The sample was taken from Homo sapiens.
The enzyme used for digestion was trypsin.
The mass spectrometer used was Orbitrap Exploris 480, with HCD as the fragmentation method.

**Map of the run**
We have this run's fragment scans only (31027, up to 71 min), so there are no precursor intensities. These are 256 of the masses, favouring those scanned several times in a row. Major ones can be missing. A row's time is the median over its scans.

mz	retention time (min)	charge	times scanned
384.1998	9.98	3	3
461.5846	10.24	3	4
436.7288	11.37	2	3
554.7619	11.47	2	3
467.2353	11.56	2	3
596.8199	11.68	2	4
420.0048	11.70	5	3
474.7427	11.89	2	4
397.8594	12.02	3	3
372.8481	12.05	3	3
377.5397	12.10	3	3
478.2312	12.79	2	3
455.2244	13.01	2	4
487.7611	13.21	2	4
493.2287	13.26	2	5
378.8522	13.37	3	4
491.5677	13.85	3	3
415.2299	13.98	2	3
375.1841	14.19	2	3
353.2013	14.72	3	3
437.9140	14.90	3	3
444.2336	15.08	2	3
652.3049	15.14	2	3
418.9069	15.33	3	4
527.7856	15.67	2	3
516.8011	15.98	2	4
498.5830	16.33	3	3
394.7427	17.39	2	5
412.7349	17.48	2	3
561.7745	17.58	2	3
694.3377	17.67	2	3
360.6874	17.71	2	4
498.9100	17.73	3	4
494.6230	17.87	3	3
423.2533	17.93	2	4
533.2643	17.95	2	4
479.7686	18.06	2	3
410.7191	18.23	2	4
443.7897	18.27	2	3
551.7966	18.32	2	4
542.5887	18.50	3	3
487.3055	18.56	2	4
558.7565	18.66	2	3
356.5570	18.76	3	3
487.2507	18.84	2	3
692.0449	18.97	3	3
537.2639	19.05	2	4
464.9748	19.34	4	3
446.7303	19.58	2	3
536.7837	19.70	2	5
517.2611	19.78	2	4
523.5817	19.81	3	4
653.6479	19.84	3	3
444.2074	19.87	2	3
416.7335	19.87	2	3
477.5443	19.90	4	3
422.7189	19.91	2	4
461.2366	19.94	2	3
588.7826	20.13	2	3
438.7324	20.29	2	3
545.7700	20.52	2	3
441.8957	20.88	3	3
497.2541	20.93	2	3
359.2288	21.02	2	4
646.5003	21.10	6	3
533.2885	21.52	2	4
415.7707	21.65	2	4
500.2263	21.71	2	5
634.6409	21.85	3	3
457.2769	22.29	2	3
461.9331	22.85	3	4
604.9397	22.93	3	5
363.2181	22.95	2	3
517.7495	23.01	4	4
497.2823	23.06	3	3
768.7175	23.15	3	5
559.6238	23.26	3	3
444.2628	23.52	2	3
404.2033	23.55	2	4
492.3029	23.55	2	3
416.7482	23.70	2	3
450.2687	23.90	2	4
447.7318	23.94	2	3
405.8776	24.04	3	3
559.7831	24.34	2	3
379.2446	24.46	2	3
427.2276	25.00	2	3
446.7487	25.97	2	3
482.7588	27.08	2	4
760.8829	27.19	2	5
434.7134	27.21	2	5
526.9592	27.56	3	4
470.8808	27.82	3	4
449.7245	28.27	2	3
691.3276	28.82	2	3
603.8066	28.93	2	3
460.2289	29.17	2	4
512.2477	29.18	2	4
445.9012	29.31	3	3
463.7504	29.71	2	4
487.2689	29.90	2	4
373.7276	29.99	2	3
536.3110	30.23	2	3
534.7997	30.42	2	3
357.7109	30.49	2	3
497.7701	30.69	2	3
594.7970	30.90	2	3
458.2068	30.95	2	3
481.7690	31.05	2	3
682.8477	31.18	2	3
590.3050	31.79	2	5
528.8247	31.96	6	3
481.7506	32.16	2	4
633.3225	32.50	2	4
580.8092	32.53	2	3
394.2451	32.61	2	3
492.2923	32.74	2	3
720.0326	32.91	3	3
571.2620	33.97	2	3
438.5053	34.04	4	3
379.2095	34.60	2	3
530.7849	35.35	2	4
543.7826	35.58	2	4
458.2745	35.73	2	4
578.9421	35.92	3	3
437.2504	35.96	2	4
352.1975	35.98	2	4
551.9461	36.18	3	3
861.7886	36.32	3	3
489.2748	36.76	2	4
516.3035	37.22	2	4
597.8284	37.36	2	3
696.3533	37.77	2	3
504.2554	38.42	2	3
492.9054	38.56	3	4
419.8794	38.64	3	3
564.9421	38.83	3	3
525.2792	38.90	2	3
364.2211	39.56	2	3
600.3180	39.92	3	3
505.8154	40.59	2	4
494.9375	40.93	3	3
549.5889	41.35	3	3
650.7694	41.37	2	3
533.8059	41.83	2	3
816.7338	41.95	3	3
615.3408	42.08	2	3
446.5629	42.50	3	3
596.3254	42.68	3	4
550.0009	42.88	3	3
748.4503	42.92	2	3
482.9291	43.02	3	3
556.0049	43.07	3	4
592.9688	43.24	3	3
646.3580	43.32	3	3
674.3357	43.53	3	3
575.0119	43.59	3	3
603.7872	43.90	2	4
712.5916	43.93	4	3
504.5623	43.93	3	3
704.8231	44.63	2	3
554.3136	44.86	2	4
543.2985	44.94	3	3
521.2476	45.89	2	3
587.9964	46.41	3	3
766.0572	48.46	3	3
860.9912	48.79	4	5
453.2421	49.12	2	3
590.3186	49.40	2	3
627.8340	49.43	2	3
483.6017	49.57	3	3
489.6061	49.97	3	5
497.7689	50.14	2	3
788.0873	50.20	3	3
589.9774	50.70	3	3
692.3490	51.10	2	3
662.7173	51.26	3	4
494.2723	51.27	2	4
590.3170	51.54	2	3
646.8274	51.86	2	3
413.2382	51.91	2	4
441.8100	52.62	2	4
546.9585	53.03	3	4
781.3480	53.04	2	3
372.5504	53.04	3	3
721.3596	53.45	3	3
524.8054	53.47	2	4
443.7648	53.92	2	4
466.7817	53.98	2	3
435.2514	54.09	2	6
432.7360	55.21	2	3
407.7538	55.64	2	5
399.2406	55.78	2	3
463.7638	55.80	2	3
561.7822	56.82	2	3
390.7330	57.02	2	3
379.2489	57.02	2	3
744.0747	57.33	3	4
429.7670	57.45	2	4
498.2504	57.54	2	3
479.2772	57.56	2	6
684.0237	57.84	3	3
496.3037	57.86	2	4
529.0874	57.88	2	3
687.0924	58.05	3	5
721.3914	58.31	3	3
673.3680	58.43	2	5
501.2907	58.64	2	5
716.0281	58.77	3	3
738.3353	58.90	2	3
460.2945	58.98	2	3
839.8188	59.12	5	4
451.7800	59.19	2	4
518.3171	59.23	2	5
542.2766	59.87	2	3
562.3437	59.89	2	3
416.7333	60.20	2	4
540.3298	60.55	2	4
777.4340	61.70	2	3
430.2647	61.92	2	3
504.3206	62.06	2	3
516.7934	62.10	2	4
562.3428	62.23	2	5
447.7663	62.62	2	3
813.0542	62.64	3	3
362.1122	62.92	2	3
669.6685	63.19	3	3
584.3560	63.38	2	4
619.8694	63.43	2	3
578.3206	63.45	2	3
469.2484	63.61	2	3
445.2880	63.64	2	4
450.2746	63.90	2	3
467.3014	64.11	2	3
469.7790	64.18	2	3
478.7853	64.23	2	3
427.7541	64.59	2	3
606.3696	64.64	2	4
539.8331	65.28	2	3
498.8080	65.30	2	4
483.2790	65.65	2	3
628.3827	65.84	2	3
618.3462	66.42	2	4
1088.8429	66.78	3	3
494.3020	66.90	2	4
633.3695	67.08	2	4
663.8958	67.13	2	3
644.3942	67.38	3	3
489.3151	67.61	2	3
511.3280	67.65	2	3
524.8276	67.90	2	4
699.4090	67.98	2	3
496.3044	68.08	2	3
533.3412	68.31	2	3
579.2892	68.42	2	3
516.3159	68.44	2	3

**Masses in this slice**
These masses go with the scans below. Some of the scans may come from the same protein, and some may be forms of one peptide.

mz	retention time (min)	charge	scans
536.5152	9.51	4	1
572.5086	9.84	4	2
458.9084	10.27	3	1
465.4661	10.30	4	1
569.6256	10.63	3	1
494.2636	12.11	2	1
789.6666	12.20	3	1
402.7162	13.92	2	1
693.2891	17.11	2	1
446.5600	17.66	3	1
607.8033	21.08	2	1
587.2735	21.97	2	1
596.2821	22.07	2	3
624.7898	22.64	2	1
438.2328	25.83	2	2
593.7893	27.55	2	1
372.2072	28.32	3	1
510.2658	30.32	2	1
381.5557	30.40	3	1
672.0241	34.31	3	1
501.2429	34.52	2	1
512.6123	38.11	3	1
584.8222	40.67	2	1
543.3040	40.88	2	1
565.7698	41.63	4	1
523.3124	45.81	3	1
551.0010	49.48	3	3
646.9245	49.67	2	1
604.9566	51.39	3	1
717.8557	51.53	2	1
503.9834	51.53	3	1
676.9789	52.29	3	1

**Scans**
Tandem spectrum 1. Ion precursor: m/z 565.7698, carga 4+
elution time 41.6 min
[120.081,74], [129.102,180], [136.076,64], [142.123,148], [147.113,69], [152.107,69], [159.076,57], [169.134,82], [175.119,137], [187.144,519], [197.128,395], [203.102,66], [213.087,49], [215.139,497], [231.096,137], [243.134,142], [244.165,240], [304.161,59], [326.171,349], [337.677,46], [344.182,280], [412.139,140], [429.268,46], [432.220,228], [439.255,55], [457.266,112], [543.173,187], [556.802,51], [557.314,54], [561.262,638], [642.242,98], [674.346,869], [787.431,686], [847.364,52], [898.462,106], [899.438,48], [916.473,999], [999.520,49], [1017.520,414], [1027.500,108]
Top hit: HC(cam)NMVLENVKEM(ox)WTEVPK 0.90
Fragment ions: {"p-H2O^4+": 561.262, "y(2)": 244.165, "b(4)": 543.173, "y(1)-H2O": 129.102, "b(3)": 412.139, "b(5)": 642.242, "y(1)": 147.113}

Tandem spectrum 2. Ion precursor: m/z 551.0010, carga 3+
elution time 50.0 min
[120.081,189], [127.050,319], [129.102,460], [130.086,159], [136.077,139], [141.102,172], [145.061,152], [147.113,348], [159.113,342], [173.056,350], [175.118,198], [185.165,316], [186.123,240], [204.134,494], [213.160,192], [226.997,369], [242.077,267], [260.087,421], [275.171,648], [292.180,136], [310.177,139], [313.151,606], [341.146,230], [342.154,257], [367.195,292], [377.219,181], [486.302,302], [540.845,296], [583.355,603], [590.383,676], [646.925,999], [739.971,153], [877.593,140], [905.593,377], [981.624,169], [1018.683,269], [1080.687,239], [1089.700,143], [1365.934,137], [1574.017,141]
Top hit: GDSVIVVLRNPLIAGK 0.99
Fragment ions: {"y(12)^2+": 646.925, "y(11)^2+": 590.383, "y(3)": 275.171, "y(2)": 204.134, "y(1)-H2O": 129.102, "b(3)": 260.087, "b(2)": 173.056, "y(1)": 147.113, "internal VI-CO": 185.165, "y(10)^2+": 540.845, "b(3)-H2O": 242.077, "y(2)-H2O": 186.123, "y(10)": 1080.687, "b(4)-H2O": 341.146, "internal VI": 213.160, "y(9)": 981.624, "y(1)-NH3": 130.086, "y(14)^2+": 739.971, "a(2)": 145.061}

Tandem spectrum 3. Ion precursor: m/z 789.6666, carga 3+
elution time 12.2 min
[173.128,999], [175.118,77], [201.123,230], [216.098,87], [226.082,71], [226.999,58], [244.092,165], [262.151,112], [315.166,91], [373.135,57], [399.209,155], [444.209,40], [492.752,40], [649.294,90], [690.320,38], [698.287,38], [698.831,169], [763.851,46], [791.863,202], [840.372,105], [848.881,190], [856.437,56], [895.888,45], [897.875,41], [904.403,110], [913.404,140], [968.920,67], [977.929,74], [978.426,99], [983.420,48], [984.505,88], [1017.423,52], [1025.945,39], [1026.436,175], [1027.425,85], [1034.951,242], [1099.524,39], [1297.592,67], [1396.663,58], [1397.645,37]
Top hit: SINEENGEVS(ph)EDQSQNKHSR 0.98
Fragment ions: {"a(2)": 173.128, "y(18)-H3PO4^2+": 1034.951, "b(2)": 201.123, "y(14)-H3PO4^2+": 791.863, "y(15)-H3PO4^2+": 848.881, "y(12)-H3PO4^2+": 698.831, "internal NE": 244.092, "y(3)": 399.209, "y(16)-H3PO4^2+": 913.404, "y(2)": 262.151, "y(17)-H3PO4^2+ 13C": 978.426, "b(3)": 315.166, "y(11)-H3PO4^2+": 649.294, "y(8)": 984.505, "internal QS": 216.098, "y(1)": 175.118, "y(17)-H3PO4^2+": 977.929, "internal NE-H2O": 226.082, "y(11)-H3PO4": 1297.592, "y(12)-H3PO4": 1396.663, "internal NEE": 373.135, "y(7)": 856.437, "y(15)^2+": 897.875, "b(4)": 444.209, "y(8)^2+": 492.752, "y(9)": 1099.524, "y(11)^2+": 698.287}

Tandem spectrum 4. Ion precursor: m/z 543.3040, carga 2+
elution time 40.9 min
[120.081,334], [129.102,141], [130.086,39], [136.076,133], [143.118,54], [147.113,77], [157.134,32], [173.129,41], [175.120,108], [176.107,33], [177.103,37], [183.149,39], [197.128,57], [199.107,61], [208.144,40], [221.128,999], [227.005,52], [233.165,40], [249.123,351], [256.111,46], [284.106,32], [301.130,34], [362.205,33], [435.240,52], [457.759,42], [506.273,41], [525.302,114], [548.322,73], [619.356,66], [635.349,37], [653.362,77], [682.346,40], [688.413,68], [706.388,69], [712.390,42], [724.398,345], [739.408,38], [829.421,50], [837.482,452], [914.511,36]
Top hit: TFLKSSFQK 0.85
Fragment ions: {"a(2)": 221.128, "y(7)": 837.482, "b(2)": 249.123, "y(6)": 724.398, "F immonium": 120.081, "y(1)-H2O": 129.102, "y(1)": 147.113, "y(6)-H2O": 706.388, "y(1)-NH3": 130.086, "b(3)": 362.205}

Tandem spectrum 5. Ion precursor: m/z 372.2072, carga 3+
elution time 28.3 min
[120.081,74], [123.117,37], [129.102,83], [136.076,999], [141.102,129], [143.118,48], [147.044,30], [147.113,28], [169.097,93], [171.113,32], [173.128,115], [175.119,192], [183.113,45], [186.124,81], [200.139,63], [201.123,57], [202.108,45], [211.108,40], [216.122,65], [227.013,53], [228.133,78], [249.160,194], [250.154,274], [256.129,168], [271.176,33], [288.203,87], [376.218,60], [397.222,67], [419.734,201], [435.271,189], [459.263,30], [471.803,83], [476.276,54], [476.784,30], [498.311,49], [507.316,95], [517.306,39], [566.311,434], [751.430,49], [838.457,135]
Top hit: YISK(cam)MFLR 0.90
Fragment ions: {"Y immonium": 136.076, "y(4)": 566.311, "y(6)^2+": 419.734, "a(2)": 249.160, "y(1)": 175.119, "y(3)": 435.271, "y(6)": 838.457, "internal IS-CO": 173.128, "y(2)": 288.203, "F immonium": 120.081, "y(5)^2+": 376.218, "internal IS": 201.123, "y(7)^2+": 476.276, "y(5)": 751.430, "internal IS-H2O": 183.113, "y(2)-NH3": 271.176}

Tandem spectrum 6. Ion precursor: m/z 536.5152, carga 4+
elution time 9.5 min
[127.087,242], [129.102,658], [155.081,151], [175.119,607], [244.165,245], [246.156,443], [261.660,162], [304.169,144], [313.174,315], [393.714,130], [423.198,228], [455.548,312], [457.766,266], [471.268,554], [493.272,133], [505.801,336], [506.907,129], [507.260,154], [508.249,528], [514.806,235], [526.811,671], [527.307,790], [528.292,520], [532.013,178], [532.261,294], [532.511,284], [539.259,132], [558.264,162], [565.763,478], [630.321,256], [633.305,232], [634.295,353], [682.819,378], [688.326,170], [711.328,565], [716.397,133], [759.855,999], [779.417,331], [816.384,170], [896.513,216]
Top hit: RKADGPPGPHDGGDRPSAEAR 0.99
Fragment ions: {"y(15)^2+": 759.855, "y(1)": 175.119, "y(14)^2+": 711.328, "b(4)": 471.268, "y(10)^2+": 508.249, "b(5)": 528.292, "y(11)^2+": 565.763, "y(2)": 246.156, "y(13)^2+": 682.819, "y(12)^2+": 634.295, "b(8)": 779.417, "b(6)^2+": 313.174, "y(13)^3+": 455.548, "p-NH3^4+": 532.261, "p-NH3^4+ 13C": 532.511, "y(6)": 630.321, "internal GP-CO": 127.087, "b(19)^3+": 633.305, "y(12)^3+": 423.198, "p-H2O^4+": 532.013, "y(17)^3+": 558.264, "internal GP": 155.081, "b(6)-H2O^2+": 304.169, "y(16)^3+": 539.259, "y(7)^2+": 393.714, "y(15)^3+": 506.907}

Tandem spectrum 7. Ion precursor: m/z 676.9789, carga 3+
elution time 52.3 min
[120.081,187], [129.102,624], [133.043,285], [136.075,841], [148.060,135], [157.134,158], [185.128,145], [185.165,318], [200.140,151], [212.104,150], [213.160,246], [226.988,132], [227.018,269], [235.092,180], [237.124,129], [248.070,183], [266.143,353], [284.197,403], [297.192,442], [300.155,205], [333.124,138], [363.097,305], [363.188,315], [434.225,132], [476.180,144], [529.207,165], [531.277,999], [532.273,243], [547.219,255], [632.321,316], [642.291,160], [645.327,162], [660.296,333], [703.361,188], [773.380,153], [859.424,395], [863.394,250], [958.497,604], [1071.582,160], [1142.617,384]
Top hit: SC(cam)DLALLETYC(cam)ATPAKSE 0.99
Fragment ions: {"y(5)": 531.277, "Y immonium": 136.075, "internal PAK": 297.192, "y(5)^2+": 266.143, "b(6)": 660.296, "y(6)": 632.321, "y(3)": 363.188, "b(3)": 363.097, "C(cam) immonium": 133.043, "b(5)": 547.219, "y(8)": 863.394, "internal DLA": 300.155, "y(7)": 703.361, "b(2)": 248.070, "y(2)": 235.092, "b(5)-H2O": 529.207, "b(6)-H2O": 642.291, "internal LA-CO": 157.134, "b(7)": 773.380, "internal AK": 200.140, "internal LA": 185.128, "b(4)": 476.180, "internal C(cam)AT": 333.124, "y(1)": 148.060, "y(4)": 434.225}

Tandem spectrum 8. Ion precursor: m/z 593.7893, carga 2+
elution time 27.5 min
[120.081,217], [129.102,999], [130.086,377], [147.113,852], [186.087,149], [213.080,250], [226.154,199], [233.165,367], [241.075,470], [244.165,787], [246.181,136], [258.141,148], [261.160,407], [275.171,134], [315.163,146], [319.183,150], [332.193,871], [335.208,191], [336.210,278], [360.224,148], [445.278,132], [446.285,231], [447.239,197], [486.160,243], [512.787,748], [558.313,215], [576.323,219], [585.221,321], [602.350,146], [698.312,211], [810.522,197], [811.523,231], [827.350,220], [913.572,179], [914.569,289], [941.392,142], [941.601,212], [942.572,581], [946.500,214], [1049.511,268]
Top hit: HCNMVLENVK 0.99
Fragment ions: {"y(1)-H2O": 129.102, "y(1)": 147.113, "b(2)": 241.075, "y(1)-NH3": 130.086, "b(5)": 585.221, "y(9)": 1049.511, "a(2)": 213.080, "b(4)": 486.160, "b(7)": 827.350, "y(8)": 946.500, "b(6)": 698.312, "y(3)": 360.224, "y(5)": 602.350, "b(8)": 941.392, "y(2)": 246.181}

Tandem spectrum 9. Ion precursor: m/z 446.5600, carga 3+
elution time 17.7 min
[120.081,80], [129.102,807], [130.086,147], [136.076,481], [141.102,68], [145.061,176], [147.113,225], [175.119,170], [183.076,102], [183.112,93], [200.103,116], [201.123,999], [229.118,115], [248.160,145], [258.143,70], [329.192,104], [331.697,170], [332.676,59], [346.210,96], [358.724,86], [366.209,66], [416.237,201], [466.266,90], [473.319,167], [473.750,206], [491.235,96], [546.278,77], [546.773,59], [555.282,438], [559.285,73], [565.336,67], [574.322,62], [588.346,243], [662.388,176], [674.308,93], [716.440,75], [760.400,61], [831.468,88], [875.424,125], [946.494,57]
Top hit: DLYDDKDGLRK 0.99
Fragment ions: {"a(2)": 201.123, "y(1)-H2O": 129.102, "Y immonium": 136.076, "y(9)^2+": 555.282, "y(5)": 588.346, "y(1)": 147.113, "y(8)^2+": 473.750, "y(7)^2+": 416.237, "y(4)": 473.319, "y(1)-NH3": 130.086, "b(2)": 229.118, "y(7)": 831.468, "y(6)^2+": 358.724, "y(9)-H2O^2+": 546.278, "y(6)": 716.440, "y(9)-NH3^2+": 546.773, "y(8)": 946.494}

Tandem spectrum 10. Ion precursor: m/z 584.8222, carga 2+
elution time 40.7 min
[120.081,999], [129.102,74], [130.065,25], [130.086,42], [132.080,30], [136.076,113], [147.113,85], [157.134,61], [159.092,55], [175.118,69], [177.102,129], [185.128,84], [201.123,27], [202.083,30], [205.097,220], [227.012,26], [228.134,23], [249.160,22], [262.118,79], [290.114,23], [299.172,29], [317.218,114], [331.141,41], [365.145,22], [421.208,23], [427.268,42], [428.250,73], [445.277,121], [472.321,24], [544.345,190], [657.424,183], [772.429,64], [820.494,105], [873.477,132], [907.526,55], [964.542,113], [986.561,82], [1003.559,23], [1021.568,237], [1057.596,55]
Top hit: FGGSYIVQGLK 0.99
Fragment ions: {"F immonium": 120.081, "y(10)": 1021.568, "b(2)": 205.097, "y(5)": 544.345, "y(6)": 657.424, "a(2)": 177.102, "y(4)": 445.277, "y(3)": 317.218, "Y immonium": 136.076, "y(9)": 964.542, "y(7)": 820.494, "y(1)": 147.113, "b(3)": 262.118, "y(1)-H2O": 129.102, "y(4)-NH3": 428.250, "y(8)": 907.526, "y(1)-NH3": 130.086, "y(4)-H2O": 427.268, "b(4)-H2O": 331.141, "internal GGS": 202.083, "internal QGL": 299.172, "internal GSYI": 421.208, "internal VQ": 228.134, "y(10)-H2O": 1003.559, "internal GGSY": 365.145}

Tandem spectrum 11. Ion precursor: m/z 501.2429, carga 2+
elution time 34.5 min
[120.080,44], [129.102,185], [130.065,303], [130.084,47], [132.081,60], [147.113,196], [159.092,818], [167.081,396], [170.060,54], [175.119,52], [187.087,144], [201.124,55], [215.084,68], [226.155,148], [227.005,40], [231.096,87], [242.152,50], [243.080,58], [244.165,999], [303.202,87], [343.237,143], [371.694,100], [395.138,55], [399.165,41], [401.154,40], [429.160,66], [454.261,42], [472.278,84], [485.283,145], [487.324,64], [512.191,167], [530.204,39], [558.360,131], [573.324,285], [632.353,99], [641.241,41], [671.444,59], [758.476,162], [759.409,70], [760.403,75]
Top hit: (pyro)-EMWTEVPK 0.75
Fragment ions: {"y(2)": 244.165, "W immonium": 159.092, "y(5)": 573.324, "y(1)": 147.113, "y(1)-H2O": 129.102, "b(4)-H2O": 512.191, "y(2)-H2O": 226.155, "y(3)": 343.237, "y(6)-NH3^2+": 371.694, "internal TE": 231.096, "y(4)": 472.278, "y(6)": 759.409, "a(2)": 215.084, "b(3)": 429.160, "b(2)": 243.080, "y(1)-NH3": 130.084, "y(4)-H2O": 454.261, "b(5)-H2O": 641.241, "b(4)": 530.204}

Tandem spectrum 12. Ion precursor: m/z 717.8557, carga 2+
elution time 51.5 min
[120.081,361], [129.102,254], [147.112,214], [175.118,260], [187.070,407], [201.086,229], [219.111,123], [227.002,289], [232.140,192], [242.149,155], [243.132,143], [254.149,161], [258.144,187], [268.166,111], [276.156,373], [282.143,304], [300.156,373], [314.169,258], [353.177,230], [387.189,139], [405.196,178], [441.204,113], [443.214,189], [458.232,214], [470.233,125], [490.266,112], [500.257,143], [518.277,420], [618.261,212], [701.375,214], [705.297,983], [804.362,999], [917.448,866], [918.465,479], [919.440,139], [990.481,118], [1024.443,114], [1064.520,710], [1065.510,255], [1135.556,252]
Top hit: EGLAFLVSC(cam)PEGR 0.99
Fragment ions: {"y(7)": 804.362, "y(6)": 705.297, "y(8)": 917.448, "y(9)": 1064.520, "b(2)": 187.070, "b(3)": 300.156, "F immonium": 120.081, "b(3)-H2O": 282.143, "y(1)": 175.118, "y(10)": 1135.556, "b(4)-H2O": 353.177, "y(4)": 458.232, "y(5)": 618.261, "y(2)": 232.140, "internal GLA": 242.149, "internal AF": 219.111, "y(4)-NH3": 441.204}

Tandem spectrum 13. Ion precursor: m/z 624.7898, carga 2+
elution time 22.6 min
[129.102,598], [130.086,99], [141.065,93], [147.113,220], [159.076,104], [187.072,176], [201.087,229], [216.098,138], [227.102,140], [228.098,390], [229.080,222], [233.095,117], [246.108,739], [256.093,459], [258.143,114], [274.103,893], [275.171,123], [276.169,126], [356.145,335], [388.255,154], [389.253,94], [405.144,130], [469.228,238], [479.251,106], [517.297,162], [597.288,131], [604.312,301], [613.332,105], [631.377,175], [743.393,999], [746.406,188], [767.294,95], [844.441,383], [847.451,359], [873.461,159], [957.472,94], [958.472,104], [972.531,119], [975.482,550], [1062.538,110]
Top hit: (cam)-SEMTPEELQK 0.65; else SE(cam)MTPEELQK 0.05
Fragment ions for the first candidate: {"y(6)": 743.393, "b(2)": 274.103, "a(2)": 246.108, "y(1)-H2O": 129.102, "y(8)": 975.482, "b(2)-H2O": 256.093, "y(7)": 844.441, "internal PEE": 356.145, "internal PEEL": 469.228, "y(1)": 147.113, "y(4)": 517.297, "y(3)": 388.255, "internal PE": 227.102, "internal PEELQ": 597.288, "b(3)": 405.144, "y(2)": 275.171, "internal MT": 233.095, "y(2)-NH3": 258.143, "y(8)-H2O 13C": 958.472, "y(1)-NH3": 130.086, "y(8)-H2O": 957.472}

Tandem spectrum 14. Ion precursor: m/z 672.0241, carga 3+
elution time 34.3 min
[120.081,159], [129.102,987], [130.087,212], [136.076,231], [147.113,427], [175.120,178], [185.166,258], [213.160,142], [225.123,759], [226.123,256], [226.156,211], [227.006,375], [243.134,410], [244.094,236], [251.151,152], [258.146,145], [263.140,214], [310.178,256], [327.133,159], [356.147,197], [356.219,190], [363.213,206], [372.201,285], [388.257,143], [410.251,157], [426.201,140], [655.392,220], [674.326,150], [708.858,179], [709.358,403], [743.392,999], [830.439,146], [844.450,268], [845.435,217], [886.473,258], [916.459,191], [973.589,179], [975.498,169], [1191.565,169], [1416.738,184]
Top hit: (ac)-SLLNKPKSEMTPEELQK 0.99
Fragment ions: {"y(6)": 743.392, "y(1)-H2O": 129.102, "b(2)-H2O": 225.123, "y(1)": 147.113, "b(2)": 243.134, "y(6)^2+": 372.201, "y(7)": 844.450, "y(15)^2+": 886.473, "y(1)-NH3": 130.087, "internal KP": 226.156, "internal PEE": 356.147, "b(3)": 356.219, "y(12)^2+": 708.858, "y(10)": 1191.565, "y(8)": 975.498, "y(2)-NH3": 258.146, "y(3)": 388.257}

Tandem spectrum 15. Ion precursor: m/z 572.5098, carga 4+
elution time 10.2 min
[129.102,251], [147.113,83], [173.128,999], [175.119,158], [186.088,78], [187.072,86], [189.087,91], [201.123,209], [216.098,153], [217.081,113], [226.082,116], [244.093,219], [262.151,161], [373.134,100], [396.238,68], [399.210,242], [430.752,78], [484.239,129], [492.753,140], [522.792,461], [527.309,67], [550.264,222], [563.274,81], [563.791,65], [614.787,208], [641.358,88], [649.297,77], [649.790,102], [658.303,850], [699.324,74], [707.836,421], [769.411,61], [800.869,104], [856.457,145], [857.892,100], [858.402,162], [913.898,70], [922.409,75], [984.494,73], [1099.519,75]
Against scan 3, the neutral mass is about 79.97 Da lighter. Shared peaks include scan 3's b(2), y(1), y(2), y(3), y(8), y(8)^2+ and y(9). Moved by the same mass, divided by the ion's charge: that scan's y(11)^2+ to 658.303, y(15)^2+ to 857.892.
Top hit: SINEENGEVSEDQSQNKHSR 0.99
Fragment ions: {"a(2)": 173.128, "y(11)^2+": 658.303, "y(12)^2+": 707.836, "y(3)": 399.210, "y(9)^2+": 550.264, "internal NE": 244.093, "b(2)": 201.123, "y(10)^2+": 614.787, "y(15)^2+ 13C": 858.402, "y(2)": 262.151, "y(1)": 175.119, "internal QS": 216.098, "y(8)^2+": 492.753, "y(8)-NH3^2+": 484.239, "internal NE-H2O": 226.082, "internal SE": 217.081, "y(14)^2+": 800.869, "y(11)-NH3^2+": 649.790, "internal NEE": 373.134, "y(15)^2+": 857.892, "internal SE-CO": 189.087, "internal GE": 187.072, "y(11)-H2O^2+": 649.297, "y(9)": 1099.519, "y(16)^2+": 922.409, "y(12)-NH3^2+": 699.324, "y(8)": 984.494, "y(16)-NH3^2+": 913.898, "y(4)": 527.309, "y(6)": 769.411}

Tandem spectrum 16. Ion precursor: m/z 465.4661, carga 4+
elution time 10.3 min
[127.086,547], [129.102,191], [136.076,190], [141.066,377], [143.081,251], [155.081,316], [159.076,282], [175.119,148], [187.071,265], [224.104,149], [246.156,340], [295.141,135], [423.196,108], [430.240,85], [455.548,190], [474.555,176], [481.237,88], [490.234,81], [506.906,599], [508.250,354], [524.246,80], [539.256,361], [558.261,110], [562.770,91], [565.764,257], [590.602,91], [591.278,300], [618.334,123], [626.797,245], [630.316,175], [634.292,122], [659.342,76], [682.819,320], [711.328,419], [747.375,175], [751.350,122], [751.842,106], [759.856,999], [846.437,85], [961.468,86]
Compared with scan 6, this peptide measures about 284.20 Da lighter. Recurring here: that scan's y(12)^3+, y(13)^2+, y(13)^3+, y(14)^2+, y(15)^2+, y(15)^3+, y(16)^3+ and y(17)^3+. Moved by the same mass: that scan's b(4) to 187.071 (b(2) here).
Top hit: ADGPPGPHDGGDRPSAEAR 0.99
Fragment ions: {"y(15)^2+": 759.856, "y(15)^3+": 506.906, "internal GP-CO": 127.086, "y(14)^2+": 711.328, "y(16)^3+": 539.256, "y(10)^2+": 508.250, "y(2)": 246.156, "y(13)^2+": 682.819, "internal GP": 155.081, "a(2)": 159.076, "b(2)": 187.071, "y(11)^2+": 565.764, "y(13)^3+": 455.548, "y(14)^3+": 474.555, "y(6)": 630.316, "y(1)": 175.119, "y(12)^2+": 634.292, "y(17)^3+": 558.261, "y(12)^3+": 423.196}

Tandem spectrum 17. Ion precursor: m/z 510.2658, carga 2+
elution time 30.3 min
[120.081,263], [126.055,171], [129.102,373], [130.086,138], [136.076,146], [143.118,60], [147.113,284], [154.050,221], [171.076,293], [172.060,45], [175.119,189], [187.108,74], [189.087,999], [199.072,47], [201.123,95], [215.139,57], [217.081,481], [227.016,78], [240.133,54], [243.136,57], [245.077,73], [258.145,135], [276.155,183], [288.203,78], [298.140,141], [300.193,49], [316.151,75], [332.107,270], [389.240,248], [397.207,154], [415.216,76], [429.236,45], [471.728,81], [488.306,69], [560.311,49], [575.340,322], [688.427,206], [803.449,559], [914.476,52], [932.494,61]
Top hit: SEDLSVLEK 0.99
Fragment ions: {"a(2)": 189.087, "y(7)": 803.449, "b(2)": 217.081, "y(1)-H2O": 129.102, "y(5)": 575.340, "y(1)": 147.113, "b(3)": 332.107, "y(3)": 389.240, "y(6)": 688.427, "y(2)": 276.155, "internal DLS-H2O": 298.140, "y(1)-NH3": 130.086, "y(2)-H2O": 258.145, "internal LS": 201.123, "internal DLSV": 415.216, "internal DLS": 316.151, "internal SV": 187.108, "internal ED": 245.077, "y(4)": 488.306, "y(8)": 932.494, "internal LE-CO": 215.139, "internal LE": 243.136, "y(8)-H2O": 914.476, "internal LSV": 300.193, "b(2)-H2O": 199.072, "internal SVLE": 429.236}

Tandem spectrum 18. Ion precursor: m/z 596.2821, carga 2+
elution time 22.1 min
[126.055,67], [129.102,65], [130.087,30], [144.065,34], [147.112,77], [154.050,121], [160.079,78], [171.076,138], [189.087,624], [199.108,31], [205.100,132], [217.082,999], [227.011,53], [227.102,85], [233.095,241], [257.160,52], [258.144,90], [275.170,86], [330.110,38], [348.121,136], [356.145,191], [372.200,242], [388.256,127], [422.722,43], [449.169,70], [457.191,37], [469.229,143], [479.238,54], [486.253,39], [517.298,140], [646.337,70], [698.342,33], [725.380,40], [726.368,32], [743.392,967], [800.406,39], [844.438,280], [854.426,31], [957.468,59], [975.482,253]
Relative to scan 14, this peptide measures about 822.50 Da lighter. Shared peaks include scan 14's y(1), y(3), y(6), y(6)^2+, y(7) and y(8).
Top hit: SEMTPEELQK 0.99
Fragment ions: {"b(2)": 217.082, "y(6)": 743.392, "a(2)": 189.087, "y(7)": 844.438, "y(8)": 975.482, "y(6)^2+": 372.200, "internal MT": 233.095, "internal PEE": 356.145, "internal PEEL": 469.229, "y(4)": 517.298, "b(3)": 348.121, "internal MT-CO": 205.100, "y(3)": 388.256, "y(2)-NH3": 258.144, "y(2)": 275.170, "internal PE": 227.102, "y(1)": 147.112, "b(4)": 449.169, "y(5)": 646.337, "y(1)-H2O": 129.102, "y(8)-H2O": 957.468, "y(8)-H2O^2+": 479.238, "y(2)-H2O": 257.160, "y(7)^2+": 422.722, "y(6)-H2O": 725.380, "b(3)-H2O": 330.110, "internal TPEE": 457.191, "y(6)-NH3": 726.368, "internal TP": 199.108, "y(1)-NH3": 130.087}

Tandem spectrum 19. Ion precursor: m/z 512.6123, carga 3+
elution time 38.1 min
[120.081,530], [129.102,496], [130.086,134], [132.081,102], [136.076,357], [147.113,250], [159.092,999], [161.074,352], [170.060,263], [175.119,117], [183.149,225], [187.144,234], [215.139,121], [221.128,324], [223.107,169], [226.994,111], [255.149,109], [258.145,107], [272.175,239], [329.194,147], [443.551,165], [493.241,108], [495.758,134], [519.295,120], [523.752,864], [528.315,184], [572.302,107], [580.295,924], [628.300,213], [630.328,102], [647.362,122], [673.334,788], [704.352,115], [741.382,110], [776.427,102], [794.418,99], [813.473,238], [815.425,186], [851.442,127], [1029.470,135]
Top hit: LTDKNLGFQMLQK 0.99
Fragment ions: {"F immonium": 120.081, "y(1)-H2O": 129.102, "y(1)": 147.113, "a(2)": 187.144, "y(1)-NH3": 130.086, "y(7)": 851.442, "b(2)": 215.139, "y(4)": 519.295, "y(2)-NH3": 258.145, "b(5)": 572.302, "y(5)-NH3": 630.328, "y(6)": 794.418}

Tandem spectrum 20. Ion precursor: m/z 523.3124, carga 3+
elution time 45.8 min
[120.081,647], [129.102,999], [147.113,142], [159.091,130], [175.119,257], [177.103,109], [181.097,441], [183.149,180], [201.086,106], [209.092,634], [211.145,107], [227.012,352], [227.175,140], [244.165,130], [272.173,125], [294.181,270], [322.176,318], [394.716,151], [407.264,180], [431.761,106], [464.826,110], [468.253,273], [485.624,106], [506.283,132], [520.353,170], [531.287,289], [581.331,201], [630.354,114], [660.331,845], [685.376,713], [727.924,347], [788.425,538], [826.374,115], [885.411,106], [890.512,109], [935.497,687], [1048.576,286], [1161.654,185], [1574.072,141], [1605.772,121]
Top hit: ILT(-h2o)PIIFKEENLR 0.90
Fragment ions: {"y(5)": 660.331, "y(7)": 935.497, "F immonium": 120.081, "y(6)": 788.425, "internal T(-h2o)P": 181.097, "y(12)^2+": 727.924, "y(4)": 531.287, "y(8)": 1048.576, "y(7)^2+": 468.253, "internal LT(-h2o)P": 294.181, "y(1)": 175.119, "y(9)^2+": 581.331, "y(9)": 1161.654, "internal PI-CO": 183.149, "b(4)": 407.264, "b(5)": 520.353, "y(6)^2+": 394.716, "b(2)": 227.175, "internal PI": 211.145}

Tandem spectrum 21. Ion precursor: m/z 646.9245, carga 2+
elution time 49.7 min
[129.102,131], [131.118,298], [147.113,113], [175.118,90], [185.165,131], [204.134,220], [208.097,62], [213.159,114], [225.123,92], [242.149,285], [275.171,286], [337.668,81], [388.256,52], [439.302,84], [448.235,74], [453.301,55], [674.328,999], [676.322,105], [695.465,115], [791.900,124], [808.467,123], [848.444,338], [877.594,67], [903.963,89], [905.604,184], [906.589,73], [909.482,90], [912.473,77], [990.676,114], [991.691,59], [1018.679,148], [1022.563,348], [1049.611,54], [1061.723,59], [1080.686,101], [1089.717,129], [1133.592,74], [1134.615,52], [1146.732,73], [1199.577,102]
Relative to scan 2, this peptide measures about 358.15 Da lighter. Recurring here: scan 2's y(1), y(2), y(3) and y(10).
Top hit: IVVLRNPLIAGK 0.99
Fragment ions: {"y(3)": 275.171, "internal IAG": 242.149, "y(2)": 204.134, "b(8)": 905.604, "b(9)": 1018.679, "y(1)-H2O": 129.102, "a(2)": 185.165, "b(10)": 1089.717, "b(6)": 695.465, "b(2)": 213.159, "y(1)": 147.113, "y(10)": 1080.686, "b(11)": 1146.732, "a(8)": 877.594, "a(10)": 1061.723, "b(8)^2+": 453.301, "y(4)": 388.256}

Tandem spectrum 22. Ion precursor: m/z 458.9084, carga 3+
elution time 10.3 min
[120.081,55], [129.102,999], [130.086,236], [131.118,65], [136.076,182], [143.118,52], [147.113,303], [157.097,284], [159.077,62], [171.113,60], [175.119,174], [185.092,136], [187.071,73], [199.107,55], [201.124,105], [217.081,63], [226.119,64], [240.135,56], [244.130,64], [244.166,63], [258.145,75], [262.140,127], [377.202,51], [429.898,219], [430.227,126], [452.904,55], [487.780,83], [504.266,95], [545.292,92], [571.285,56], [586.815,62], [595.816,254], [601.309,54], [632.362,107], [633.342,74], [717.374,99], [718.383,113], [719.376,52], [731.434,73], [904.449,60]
Top hit: SPTDDKVKIEDK 0.99
Fragment ions: {"y(1)-H2O": 129.102, "y(1)": 147.113, "a(2)": 157.097, "y(10)^2+": 595.816, "y(1)-NH3": 130.086, "y(11)^3+": 429.898, "b(2)": 185.092, "y(2)": 262.140, "y(5)": 632.362, "y(4)": 504.266, "y(9)^2+": 545.292, "y(8)^2+": 487.780, "a(3)": 258.145, "y(6)": 731.434, "y(2)-H2O": 244.130, "internal TD": 217.081, "y(10)-H2O^2+": 586.815, "internal PT-CO": 171.113, "internal PT": 199.107, "p-H2O^3+": 452.904}

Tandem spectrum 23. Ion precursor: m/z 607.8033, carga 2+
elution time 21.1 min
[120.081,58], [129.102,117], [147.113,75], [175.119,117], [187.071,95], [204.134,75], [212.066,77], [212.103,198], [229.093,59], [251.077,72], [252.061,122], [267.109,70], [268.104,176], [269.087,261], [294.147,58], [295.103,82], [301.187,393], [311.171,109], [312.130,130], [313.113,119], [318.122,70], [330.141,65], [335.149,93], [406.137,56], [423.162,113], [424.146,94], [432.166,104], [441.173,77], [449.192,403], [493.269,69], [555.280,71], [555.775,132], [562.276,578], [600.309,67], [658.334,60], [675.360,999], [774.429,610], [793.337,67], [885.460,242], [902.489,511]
Top hit: NNTQ(-nh3)VLINC(cam)R 0.65
Fragment ions: {"y(5)": 675.360, "y(6)": 774.429, "y(4)": 562.276, "y(3)": 449.192, "y(7)": 885.460, "b(3)-H2O": 312.130, "b(3)-NH3": 313.113, "y(1)": 175.119, "b(4)-H2O": 423.162, "y(3)-NH3": 432.166, "b(4)-NH3": 424.146, "y(2)": 335.149, "b(4)": 441.173, "b(2)-NH3": 212.066, "y(2)-NH3": 318.122, "b(3)": 330.141, "y(5)-NH3": 658.334, "b(2)": 229.093}

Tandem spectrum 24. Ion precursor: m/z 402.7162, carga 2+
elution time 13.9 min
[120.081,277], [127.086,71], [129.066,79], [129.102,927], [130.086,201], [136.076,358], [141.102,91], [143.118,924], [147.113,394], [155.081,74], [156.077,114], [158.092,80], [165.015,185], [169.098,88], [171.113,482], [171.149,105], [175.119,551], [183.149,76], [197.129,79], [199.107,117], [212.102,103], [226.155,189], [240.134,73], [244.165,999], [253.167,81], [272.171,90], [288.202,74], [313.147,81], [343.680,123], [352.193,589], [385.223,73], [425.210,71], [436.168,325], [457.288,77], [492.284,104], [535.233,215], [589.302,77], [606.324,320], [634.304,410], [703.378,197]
Top hit: TPNTFPK 0.98
Fragment ions: {"y(2)": 244.165, "y(1)-H2O": 129.102, "y(6)^2+": 352.193, "a(2)": 171.113, "y(1)": 147.113, "y(5)": 606.324, "F immonium": 120.081, "y(1)-NH3": 130.086, "y(6)": 703.378, "y(2)-H2O": 226.155, "y(6)-NH3^2+": 343.680, "b(2)": 199.107, "y(4)": 492.284, "internal PN": 212.102, "b(3)": 313.147, "y(5)-NH3": 589.302}

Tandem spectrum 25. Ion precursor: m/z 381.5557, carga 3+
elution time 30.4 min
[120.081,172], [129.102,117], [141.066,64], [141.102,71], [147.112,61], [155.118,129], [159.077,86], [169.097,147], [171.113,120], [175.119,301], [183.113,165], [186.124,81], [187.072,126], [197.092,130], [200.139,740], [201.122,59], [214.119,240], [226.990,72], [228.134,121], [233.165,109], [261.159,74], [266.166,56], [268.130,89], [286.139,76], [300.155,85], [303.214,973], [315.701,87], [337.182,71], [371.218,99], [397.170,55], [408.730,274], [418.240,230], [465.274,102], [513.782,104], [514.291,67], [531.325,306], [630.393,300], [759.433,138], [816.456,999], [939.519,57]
Top hit: VNIGEVLDKR 0.99
Fragment ions: {"y(7)": 816.456, "y(2)": 303.214, "internal NI-CO": 200.139, "y(4)": 531.325, "y(1)": 175.119, "y(5)": 630.393, "y(7)^2+": 408.730, "b(2)": 214.119, "y(3)": 418.240, "y(6)": 759.433, "b(2)-NH3": 197.092, "internal GE": 187.072, "internal NI": 228.134, "internal IG": 171.113, "y(9)-NH3^2+": 513.782, "y(8)^2+": 465.274, "y(6)-H2O^2+": 371.218, "internal GEV-H2O": 268.130, "y(5)^2+": 315.701, "internal GE-CO": 159.077, "internal IGE": 300.155, "a(2)": 186.124, "internal GEV": 286.139, "y(4)^2+": 266.166}

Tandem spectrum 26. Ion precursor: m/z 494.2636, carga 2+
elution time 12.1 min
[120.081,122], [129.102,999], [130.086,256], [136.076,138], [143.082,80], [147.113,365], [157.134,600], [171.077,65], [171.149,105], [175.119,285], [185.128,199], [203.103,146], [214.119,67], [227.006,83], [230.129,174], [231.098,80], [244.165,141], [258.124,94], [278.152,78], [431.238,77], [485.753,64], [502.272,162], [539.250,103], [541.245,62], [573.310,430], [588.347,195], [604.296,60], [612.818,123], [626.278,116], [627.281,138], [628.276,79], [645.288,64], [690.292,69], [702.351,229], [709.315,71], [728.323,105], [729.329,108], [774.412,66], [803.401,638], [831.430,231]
Top hit: AITEAANAAR 0.99
Fragment ions: {"y(8)": 803.401, "a(2)": 157.134, "y(6)": 573.310, "y(1)": 175.119, "y(7)": 702.351, "b(2)": 185.128, "y(5)": 502.272, "y(4)": 431.238, "p-NH3^2+": 485.753}

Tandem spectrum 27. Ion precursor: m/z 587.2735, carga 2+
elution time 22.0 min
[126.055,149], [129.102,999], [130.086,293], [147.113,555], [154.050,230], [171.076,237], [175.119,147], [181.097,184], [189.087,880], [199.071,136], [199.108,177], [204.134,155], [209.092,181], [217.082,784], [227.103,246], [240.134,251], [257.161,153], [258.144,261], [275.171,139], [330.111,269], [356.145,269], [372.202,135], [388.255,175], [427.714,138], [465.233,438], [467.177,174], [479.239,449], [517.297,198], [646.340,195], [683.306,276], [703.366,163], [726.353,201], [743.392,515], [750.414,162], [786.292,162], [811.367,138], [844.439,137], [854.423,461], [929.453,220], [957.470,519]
Top hit: not identified

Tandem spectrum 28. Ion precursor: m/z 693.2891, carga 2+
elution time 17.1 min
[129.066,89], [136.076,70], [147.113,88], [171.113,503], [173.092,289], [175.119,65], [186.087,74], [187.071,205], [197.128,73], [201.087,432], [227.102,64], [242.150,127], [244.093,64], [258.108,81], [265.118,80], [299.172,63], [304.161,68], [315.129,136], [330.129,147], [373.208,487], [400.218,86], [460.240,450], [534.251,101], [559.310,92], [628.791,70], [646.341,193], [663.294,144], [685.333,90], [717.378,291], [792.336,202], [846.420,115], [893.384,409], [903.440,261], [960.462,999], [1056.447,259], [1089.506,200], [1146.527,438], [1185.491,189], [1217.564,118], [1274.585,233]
Top hit: AEEYTEETEER 0.99
Fragment ions: {"b(2)": 201.087, "y(7)": 893.384, "a(2)": 173.092, "y(8)": 1056.447, "y(6)": 792.336, "y(9)": 1185.491, "b(3)": 330.129, "y(5)": 663.294, "y(4)": 534.251, "Y immonium": 136.076, "y(2)": 304.161, "y(1)": 175.119}

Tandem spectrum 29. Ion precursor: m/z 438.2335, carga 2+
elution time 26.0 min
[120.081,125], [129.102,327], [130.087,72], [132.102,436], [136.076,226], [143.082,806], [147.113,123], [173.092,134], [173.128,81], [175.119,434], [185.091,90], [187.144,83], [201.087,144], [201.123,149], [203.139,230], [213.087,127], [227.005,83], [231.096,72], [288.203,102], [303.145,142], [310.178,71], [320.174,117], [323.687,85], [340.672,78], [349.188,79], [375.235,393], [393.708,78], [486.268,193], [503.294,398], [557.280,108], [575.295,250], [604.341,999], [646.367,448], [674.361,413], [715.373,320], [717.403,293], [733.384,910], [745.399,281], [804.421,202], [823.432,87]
Top hit: AAETQSLR 0.99
Fragment ions: {"y(5)": 604.341, "y(6)": 733.384, "b(2)": 143.082, "y(1)": 175.119, "y(4)": 503.294, "y(3)": 375.235, "y(6)-H2O": 715.373, "y(7)": 804.421, "y(4)-NH3": 486.268, "internal SL": 201.123, "internal AE": 201.087, "internal AE-CO": 173.092, "internal ET-H2O": 213.087, "y(2)": 288.203, "internal SL-CO": 173.128, "y(7)-H2O^2+": 393.708, "internal ET": 231.096}

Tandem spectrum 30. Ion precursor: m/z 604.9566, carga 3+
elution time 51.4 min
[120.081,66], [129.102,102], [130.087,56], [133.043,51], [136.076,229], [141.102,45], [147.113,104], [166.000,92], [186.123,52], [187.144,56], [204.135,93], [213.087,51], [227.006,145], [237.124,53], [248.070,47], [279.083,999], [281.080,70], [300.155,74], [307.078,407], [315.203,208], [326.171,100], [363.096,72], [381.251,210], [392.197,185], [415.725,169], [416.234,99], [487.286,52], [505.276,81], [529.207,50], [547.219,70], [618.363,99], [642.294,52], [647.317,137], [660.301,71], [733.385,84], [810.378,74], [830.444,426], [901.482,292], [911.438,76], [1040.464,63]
Compared with scan 7, the neutral mass is about 216.07 Da lighter. Recurring here: that scan's b(2), b(3), b(5) and b(6). Shifted by that mass: that scan's y(5) to 315.203 (y(3) here), y(7) to 487.286 (y(5) here), y(8) to 647.317 (y(6) here).
Top hit: SC(cam)DLALLETYC(cam)ATPAK 0.99
Fragment ions: {"Y immonium": 136.076, "y(3)": 315.203, "y(6)": 647.317, "y(1)": 147.113, "y(1)-H2O": 129.102, "internal DLA": 300.155, "y(7)": 810.378, "b(3)": 363.096, "b(6)": 660.301, "b(5)": 547.219, "y(9)": 1040.464, "y(1)-NH3": 130.087, "y(5)": 487.286, "b(6)-H2O": 642.294, "C(cam) immonium": 133.043, "b(5)-H2O": 529.207, "b(2)": 248.070}

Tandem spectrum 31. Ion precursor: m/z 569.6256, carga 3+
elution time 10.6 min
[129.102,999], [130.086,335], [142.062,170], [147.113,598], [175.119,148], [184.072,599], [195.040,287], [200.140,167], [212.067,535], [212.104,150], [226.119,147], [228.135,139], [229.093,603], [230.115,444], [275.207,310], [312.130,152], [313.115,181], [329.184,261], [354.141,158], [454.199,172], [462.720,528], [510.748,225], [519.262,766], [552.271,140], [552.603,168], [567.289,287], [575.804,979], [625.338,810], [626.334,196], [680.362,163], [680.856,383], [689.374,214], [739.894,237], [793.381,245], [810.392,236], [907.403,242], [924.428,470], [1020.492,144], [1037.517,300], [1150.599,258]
Top hit: NNTQVLINC(triox)RNNKK 0.85
Fragment ions: {"y(1)-H2O": 129.102, "y(9)^2+": 575.804, "y(10)^2+": 625.338, "y(8)^2+": 519.262, "b(2)": 229.093, "y(1)": 147.113, "b(2)-NH3": 212.067, "y(7)^2+": 462.720, "y(7)": 924.428, "internal TQ": 230.115, "y(11)-NH3^2+": 680.856, "y(1)-NH3": 130.086, "y(2)": 275.207, "y(8)": 1037.517, "y(9)-NH3^2+": 567.289, "internal TQV": 329.184, "y(9)": 1150.599, "y(7)-NH3": 907.403, "y(12)^2+": 739.894, "y(6)": 810.392, "y(8)-NH3^2+": 510.748, "y(11)^2+": 689.374, "b(3)-NH3": 313.115, "internal QV-CO": 200.140, "b(3)-H2O": 312.130, "internal TQ-H2O": 212.104, "y(8)-NH3": 1020.492, "internal QV": 228.135}

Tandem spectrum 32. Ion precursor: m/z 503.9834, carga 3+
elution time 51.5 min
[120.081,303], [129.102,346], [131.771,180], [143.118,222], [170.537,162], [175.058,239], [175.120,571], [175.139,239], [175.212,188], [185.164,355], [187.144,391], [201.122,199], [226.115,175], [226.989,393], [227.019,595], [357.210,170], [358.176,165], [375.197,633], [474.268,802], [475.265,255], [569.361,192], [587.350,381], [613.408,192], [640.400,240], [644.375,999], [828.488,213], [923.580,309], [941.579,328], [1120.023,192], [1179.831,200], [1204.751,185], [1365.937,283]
Top hit: IVDKLLALGLVAER 0.99
Fragment ions: {"y(6)": 644.375, "y(4)": 474.268, "y(3)": 375.197, "y(1)": 175.120, "y(5)": 587.350, "a(2)": 185.164, "y(9)": 941.579, "b(9)": 923.580, "y(12)-H2O^2+": 640.400, "y(8)": 828.488, "b(5)": 569.361, "internal DKL": 357.210, "y(3)-NH3": 358.176}

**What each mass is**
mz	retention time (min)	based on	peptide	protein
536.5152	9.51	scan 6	RKADGPPGPHDGGDRPSAEAR	TBC1D10B
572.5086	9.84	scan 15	SINEENGEVSEDQSQNKHSR	PRP4K
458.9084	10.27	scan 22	SPTDDKVKIEDK	PRP4K
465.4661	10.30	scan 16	ADGPPGPHDGGDRPSAEAR	TBC1D10B
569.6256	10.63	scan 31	NNTQVLINC(triox)RNNKK	SNRPD2
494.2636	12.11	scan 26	AITEAANAAR	PWWP2B
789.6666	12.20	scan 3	SINEENGEVS(ph)EDQSQNKHSR	PRP4K
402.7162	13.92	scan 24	TPNTFPK	NOLC1
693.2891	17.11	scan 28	AEEYTEETEER	THRAP3
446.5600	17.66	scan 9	DLYDDKDGLRK	SF3A3
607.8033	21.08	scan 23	NNTQ(-nh3)VLINC(cam)R (uncertain)	SNRPD2, if the peptide is right
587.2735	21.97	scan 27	not assigned	-
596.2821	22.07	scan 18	SEMTPEELQK	SNRPD2
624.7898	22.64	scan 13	(cam)-SEMTPEELQK (uncertain)	SNRPD2, if the peptide is right
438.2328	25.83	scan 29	AAETQSLR	PRP4K
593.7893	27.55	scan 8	HCNMVLENVK	SNRPD2
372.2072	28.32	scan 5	YISK(cam)MFLR	SNRPD2
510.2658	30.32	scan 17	SEDLSVLEK	GPATCH11
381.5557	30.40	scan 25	VNIGEVLDKR	PRP4K
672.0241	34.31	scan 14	(ac)-SLLNKPKSEMTPEELQK	SNRPD2
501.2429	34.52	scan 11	(pyro)-EMWTEVPK (uncertain)	SNRPD2, if the peptide is right
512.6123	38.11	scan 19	LTDKNLGFQMLQK	SUGP2
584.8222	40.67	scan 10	FGGSYIVQGLK	TIMELESS
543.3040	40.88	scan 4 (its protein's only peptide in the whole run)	TFLKSSFQK	KDM4C (rests on one peptide)
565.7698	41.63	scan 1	HC(cam)NMVLENVKEM(ox)WTEVPK	SNRPD2
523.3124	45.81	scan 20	ILT(-h2o)PIIFKEENLR	MRPS22
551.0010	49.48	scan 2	GDSVIVVLRNPLIAGK	SNRPD2
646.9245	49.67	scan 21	IVVLRNPLIAGK	SNRPD2
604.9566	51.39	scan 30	SC(cam)DLALLETYC(cam)ATPAK	IGF2
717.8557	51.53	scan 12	EGLAFLVSC(cam)PEGR	PWWP2B
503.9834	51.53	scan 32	IVDKLLALGLVAER	TIMELESS
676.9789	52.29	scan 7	SC(cam)DLALLETYC(cam)ATPAKSE	IGF2

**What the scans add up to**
- Scans 1, 2, 5, 8, 14, 18, 21 and 31: 8 peptides of Small nuclear ribonucleoprotein Sm D2 (SNRPD2, P62316). These scans cover residues 2-18, 38-51, 62-79 and 95-118 of its 118 residues. Scans 11, 13 and 23 may belong here too.
- Scans 3, 15, 22, 25 and 29: 4 peptides of Serine/threonine-protein kinase PRP4 homolog (PRP4K, Q13523). These scans cover residues 3-10, 23-42, 257-268 and 677-686 of its 1007 residues.
- Scans 6 and 16: 2 peptides of TBC1 domain family member 10B (TBC1D10B, Q4KMP7). These scans cover residues 783-803 of its 808 residues.
- Scans 7 and 30: 2 peptides of Insulin-like growth factor 2 (IGF2, P01344). These scans cover residues 74-91 of its 180 residues.
- Scans 10 and 32: 2 peptides of Protein timeless homolog (TIMELESS, Q9UNS1). These scans cover residues 278-288 and 927-940 of its 1208 residues.
- Scans 12 and 26: 2 peptides of PWWP domain-containing protein 2B (PWWP2B, Q6NUJ5). These scans cover residues 402-414 and 566-575 of its 590 residues.